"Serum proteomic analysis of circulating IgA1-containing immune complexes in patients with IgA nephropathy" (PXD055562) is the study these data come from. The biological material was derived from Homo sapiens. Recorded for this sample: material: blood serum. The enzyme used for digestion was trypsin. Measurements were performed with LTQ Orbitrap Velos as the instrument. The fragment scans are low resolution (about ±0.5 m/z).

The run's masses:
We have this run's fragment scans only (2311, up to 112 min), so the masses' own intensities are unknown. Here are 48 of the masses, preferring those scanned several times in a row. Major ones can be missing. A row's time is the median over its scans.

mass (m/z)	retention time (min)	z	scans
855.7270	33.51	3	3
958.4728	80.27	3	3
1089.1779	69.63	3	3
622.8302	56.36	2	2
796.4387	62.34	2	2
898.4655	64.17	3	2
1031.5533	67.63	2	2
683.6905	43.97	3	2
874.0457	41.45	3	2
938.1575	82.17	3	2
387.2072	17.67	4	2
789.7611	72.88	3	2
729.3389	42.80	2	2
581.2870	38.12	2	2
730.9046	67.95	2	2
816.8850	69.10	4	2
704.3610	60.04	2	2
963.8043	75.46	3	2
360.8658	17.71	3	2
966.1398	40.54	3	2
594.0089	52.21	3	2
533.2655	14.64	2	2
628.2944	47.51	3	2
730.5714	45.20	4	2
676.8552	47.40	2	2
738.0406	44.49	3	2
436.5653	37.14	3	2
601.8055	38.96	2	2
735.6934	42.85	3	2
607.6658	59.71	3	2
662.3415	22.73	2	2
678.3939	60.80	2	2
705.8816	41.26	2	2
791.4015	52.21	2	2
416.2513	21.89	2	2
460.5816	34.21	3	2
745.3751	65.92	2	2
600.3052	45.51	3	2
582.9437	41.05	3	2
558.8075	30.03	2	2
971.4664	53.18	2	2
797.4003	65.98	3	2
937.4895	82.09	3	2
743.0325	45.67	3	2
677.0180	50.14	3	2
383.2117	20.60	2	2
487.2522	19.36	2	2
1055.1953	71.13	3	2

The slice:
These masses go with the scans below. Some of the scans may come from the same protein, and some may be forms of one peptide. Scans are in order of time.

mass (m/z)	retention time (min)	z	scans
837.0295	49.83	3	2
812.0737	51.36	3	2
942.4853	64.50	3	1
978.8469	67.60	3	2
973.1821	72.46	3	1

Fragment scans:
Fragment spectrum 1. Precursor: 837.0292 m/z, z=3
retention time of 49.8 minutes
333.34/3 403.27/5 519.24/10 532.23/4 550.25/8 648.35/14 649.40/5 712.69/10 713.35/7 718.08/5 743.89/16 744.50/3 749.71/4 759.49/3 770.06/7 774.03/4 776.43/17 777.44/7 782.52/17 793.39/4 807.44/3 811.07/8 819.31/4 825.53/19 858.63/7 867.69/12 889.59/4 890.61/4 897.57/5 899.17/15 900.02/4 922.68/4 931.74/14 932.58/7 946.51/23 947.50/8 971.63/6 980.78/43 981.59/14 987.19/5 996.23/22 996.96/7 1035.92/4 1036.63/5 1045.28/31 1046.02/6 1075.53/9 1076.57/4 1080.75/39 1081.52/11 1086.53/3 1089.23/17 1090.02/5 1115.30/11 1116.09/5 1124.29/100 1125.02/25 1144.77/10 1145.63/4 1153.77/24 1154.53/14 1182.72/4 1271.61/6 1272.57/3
Match: DFSAEYEEDGKYEGLQEWEGK
Match probability: 0.99
Source protein: Apolipoprotein B-100 (APOB, P04114)
Fragment assignments:
333.34  y3
519.24  y4
648.35  y5
776.43  y6
889.59  y7
946.51  y8
1075.53  y9
712.69  y12(2+)
770.06  y13(2+)
899.17  y15(2+)
980.78  y16(2+)
1045.28  y17(2+)
1080.75  y18(2+)
1124.29  y19(2+)
550.25  b5
713.35  b6
1086.53  b9
1271.61  b11
718.08  b12(2+)
782.52  b13(2+)
811.07  b14(2+)
867.69  b15(2+)
931.74  b16(2+)
996.23  b17(2+)
1089.23  b18(2+)
1153.77  b19(2+)
825.53  y14-18(2+)
403.27  b4-18
532.23  b5-18
1144.77  b19-18(2+)
649.40  y5 iso1
777.44  y6 iso1
947.50  y8 iso1
1076.57  y9 iso1
1272.57  b11 iso1

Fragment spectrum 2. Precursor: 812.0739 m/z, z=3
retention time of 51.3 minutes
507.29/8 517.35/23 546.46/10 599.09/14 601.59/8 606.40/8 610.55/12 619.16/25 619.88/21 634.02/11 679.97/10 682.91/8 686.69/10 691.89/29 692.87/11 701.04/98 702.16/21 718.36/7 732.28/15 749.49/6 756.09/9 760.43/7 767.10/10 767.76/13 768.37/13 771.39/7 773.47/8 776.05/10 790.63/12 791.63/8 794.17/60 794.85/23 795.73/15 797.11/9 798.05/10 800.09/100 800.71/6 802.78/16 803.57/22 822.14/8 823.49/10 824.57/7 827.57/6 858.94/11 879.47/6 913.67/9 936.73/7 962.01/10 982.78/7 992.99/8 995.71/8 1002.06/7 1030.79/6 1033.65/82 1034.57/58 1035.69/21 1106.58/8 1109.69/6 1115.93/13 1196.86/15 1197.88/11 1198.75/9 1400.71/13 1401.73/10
Match: AQQIHSQTSQQYPLYDLDLGK picked at isotope +1
Match probability: 0.65
Source protein: Desmoplakin (DSP, P15924), if the peptide is right
Fragment assignments:
823.49  y7
1033.65  y9
517.35  y9(2+)
1196.86  y10
599.09  y10(2+)
1109.69  b10
1400.71  b12
701.04  b12(2+)
749.49  b13(2+)
1115.93  b19(2+)
546.46  b10-18(2+)
610.55  b11-18(2+)
691.89  b12-18(2+)
797.11  b14-18(2+)
1106.58  b19-18(2+)
824.57  y7 iso1
1034.57  y9 iso1
1197.88  y10 iso1
1401.73  b12 iso1

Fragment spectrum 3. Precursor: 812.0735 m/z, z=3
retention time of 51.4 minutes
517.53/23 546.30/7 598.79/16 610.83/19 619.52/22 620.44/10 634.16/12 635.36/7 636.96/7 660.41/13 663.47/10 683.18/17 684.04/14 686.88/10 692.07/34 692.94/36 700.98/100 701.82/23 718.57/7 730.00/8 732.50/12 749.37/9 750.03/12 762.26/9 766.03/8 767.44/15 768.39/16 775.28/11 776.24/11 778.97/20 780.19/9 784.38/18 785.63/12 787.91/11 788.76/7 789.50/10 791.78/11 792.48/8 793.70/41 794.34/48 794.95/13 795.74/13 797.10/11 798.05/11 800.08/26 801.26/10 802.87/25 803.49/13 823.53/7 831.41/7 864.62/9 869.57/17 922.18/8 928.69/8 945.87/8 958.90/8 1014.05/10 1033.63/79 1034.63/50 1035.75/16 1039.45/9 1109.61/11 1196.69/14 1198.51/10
Match: AQQIHSQTSQQYPLYDLDLGK picked at isotope +1
Match probability: 0.65
Source protein: Desmoplakin (DSP, P15924), if the peptide is right
Fragment assignments:
660.41  y6
823.53  y7
1033.63  y9
517.53  y9(2+)
1196.69  y10
598.79  y10(2+)
928.69  y16(2+)
793.70  b7
1109.61  b10
619.52  b11(2+)
700.98  b12(2+)
749.37  b13(2+)
546.30  b10-18(2+)
692.07  b12-18(2+)
1034.63  y9 iso1

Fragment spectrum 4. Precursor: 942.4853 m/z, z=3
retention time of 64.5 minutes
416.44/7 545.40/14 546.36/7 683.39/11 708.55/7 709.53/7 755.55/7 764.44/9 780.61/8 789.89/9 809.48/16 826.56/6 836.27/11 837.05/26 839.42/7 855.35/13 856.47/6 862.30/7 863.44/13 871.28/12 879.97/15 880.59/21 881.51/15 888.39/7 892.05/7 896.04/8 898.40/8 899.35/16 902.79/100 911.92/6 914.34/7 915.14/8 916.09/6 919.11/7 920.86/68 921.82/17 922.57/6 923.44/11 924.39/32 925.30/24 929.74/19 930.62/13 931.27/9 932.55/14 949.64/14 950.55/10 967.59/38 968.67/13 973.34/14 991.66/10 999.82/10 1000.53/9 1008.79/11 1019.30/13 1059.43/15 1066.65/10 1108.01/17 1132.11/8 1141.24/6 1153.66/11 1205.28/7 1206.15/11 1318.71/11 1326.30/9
Match: LELELRPTGEIEQYSVSATYELQR picked at isotope +1
Match probability: 0.30
Alternative assignments: LELELRPTGEIEQ[Deamidated]YSVSATYELQR (confidence 0.05)
Source protein: Apolipoprotein B-100 (APOB, P04114), if the peptide is right
Fragment assignments, taking the likeliest candidate:
416.44  y3
545.40  y4
708.55  y5
809.48  y6
880.59  y7
967.59  y8
1066.65  y9
1153.66  y10
879.97  b15(2+)
929.74  b16(2+)
973.34  b17(2+)
1008.79  b18(2+)
1059.43  b19(2+)
1205.28  b21(2+)
991.66  b9-18
999.82  b18-18(2+)
546.36  y4 iso1
881.51  y7 iso1
968.67  y8 iso1

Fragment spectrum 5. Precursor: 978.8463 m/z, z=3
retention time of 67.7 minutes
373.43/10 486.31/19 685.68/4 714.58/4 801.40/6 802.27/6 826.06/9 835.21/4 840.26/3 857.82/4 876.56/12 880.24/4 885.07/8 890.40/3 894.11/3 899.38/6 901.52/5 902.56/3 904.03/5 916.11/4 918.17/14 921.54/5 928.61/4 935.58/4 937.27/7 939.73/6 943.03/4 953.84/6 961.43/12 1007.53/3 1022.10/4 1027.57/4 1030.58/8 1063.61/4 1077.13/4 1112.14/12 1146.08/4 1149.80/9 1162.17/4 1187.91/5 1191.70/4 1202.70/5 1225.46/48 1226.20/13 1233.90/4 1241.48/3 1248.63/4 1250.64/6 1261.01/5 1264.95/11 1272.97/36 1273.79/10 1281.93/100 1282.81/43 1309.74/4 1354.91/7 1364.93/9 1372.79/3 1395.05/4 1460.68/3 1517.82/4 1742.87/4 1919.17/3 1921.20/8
Match: none found

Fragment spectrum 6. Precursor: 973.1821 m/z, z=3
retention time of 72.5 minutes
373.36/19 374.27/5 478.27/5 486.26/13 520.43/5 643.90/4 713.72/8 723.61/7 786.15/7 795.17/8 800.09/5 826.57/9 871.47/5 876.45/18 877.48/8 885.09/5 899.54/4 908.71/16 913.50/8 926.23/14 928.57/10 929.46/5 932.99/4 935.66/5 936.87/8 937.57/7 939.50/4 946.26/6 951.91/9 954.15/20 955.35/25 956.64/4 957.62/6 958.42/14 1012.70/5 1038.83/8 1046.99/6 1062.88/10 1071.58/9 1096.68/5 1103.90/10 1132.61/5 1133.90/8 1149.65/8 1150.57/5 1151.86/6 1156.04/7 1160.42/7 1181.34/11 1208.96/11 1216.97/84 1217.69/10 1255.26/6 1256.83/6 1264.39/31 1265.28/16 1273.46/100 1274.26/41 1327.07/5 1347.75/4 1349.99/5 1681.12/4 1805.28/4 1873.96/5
Match: AVDQSVLLMKPDAELSASSVYNLLPEK
Match probability: 0.90
Source protein: Alpha-2-macroglobulin (A2M, P01023)
Fragment assignments:
373.36  y3
486.26  y4
1062.88  y9
1149.65  y10
1046.99  y19(2+)
826.57  b8
885.09  b17(2+)
928.57  b18(2+)
1216.97  b23(2+)
1273.46  b24(2+)
939.50  b9-18
1012.70  b20-18(2+)
1264.39  b24-18(2+)
713.72  y6 or b7
876.45  y7 or b17-18(2+)
374.27  y3 iso1
1150.57  y10 iso1

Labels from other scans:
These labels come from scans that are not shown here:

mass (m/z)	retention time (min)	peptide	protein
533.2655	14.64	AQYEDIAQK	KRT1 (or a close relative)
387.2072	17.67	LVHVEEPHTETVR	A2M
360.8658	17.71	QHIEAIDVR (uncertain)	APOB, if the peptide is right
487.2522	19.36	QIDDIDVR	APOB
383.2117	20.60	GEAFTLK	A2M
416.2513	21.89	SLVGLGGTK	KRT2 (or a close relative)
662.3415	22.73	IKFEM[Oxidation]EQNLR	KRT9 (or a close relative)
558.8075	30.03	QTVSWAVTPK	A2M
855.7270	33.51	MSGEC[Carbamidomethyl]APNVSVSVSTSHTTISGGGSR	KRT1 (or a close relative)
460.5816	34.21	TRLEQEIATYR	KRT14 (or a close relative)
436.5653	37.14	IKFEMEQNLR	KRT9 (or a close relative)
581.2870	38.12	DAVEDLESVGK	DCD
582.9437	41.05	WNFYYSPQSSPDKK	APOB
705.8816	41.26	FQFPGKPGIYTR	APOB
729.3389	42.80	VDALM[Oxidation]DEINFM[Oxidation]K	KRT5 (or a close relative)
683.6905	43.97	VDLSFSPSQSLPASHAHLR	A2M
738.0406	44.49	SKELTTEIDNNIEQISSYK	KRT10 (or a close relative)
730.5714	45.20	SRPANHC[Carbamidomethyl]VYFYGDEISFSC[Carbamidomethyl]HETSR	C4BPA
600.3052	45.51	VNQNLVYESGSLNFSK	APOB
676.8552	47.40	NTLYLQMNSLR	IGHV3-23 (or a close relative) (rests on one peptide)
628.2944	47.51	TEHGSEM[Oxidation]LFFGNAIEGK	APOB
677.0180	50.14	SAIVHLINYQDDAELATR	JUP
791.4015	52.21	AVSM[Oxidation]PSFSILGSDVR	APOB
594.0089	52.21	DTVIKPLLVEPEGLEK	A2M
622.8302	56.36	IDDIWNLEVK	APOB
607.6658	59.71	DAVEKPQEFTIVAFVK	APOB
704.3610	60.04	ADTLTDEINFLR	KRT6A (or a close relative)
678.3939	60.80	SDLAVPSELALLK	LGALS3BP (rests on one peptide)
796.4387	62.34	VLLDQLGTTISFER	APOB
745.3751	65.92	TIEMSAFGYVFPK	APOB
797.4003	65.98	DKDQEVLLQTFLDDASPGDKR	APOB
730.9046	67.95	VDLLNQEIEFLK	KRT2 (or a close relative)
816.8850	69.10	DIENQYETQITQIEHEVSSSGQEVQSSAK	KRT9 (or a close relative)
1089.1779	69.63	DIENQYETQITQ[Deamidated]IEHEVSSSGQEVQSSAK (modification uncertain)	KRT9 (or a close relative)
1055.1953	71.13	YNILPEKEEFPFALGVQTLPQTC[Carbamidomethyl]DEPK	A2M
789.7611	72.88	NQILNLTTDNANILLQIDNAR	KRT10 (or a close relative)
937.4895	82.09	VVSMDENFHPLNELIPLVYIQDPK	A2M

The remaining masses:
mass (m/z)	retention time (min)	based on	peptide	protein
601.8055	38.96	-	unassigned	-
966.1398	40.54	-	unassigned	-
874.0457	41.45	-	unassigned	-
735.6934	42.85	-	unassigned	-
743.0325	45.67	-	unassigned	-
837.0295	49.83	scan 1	DFSAEYEEDGKYEGLQEWEGK	APOB
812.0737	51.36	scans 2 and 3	AQQIHSQTSQQYPLYDLDLGK picked at isotope +1 (uncertain)	DSP, if the peptide is right
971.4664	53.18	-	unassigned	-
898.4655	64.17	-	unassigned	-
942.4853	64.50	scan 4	LELELRPTGEIEQYSVSATYELQR picked at isotope +1 (only a guess)	APOB, if the peptide is right
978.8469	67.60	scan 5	unassigned	-
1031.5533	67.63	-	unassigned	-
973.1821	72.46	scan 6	AVDQSVLLMKPDAELSASSVYNLLPEK	A2M
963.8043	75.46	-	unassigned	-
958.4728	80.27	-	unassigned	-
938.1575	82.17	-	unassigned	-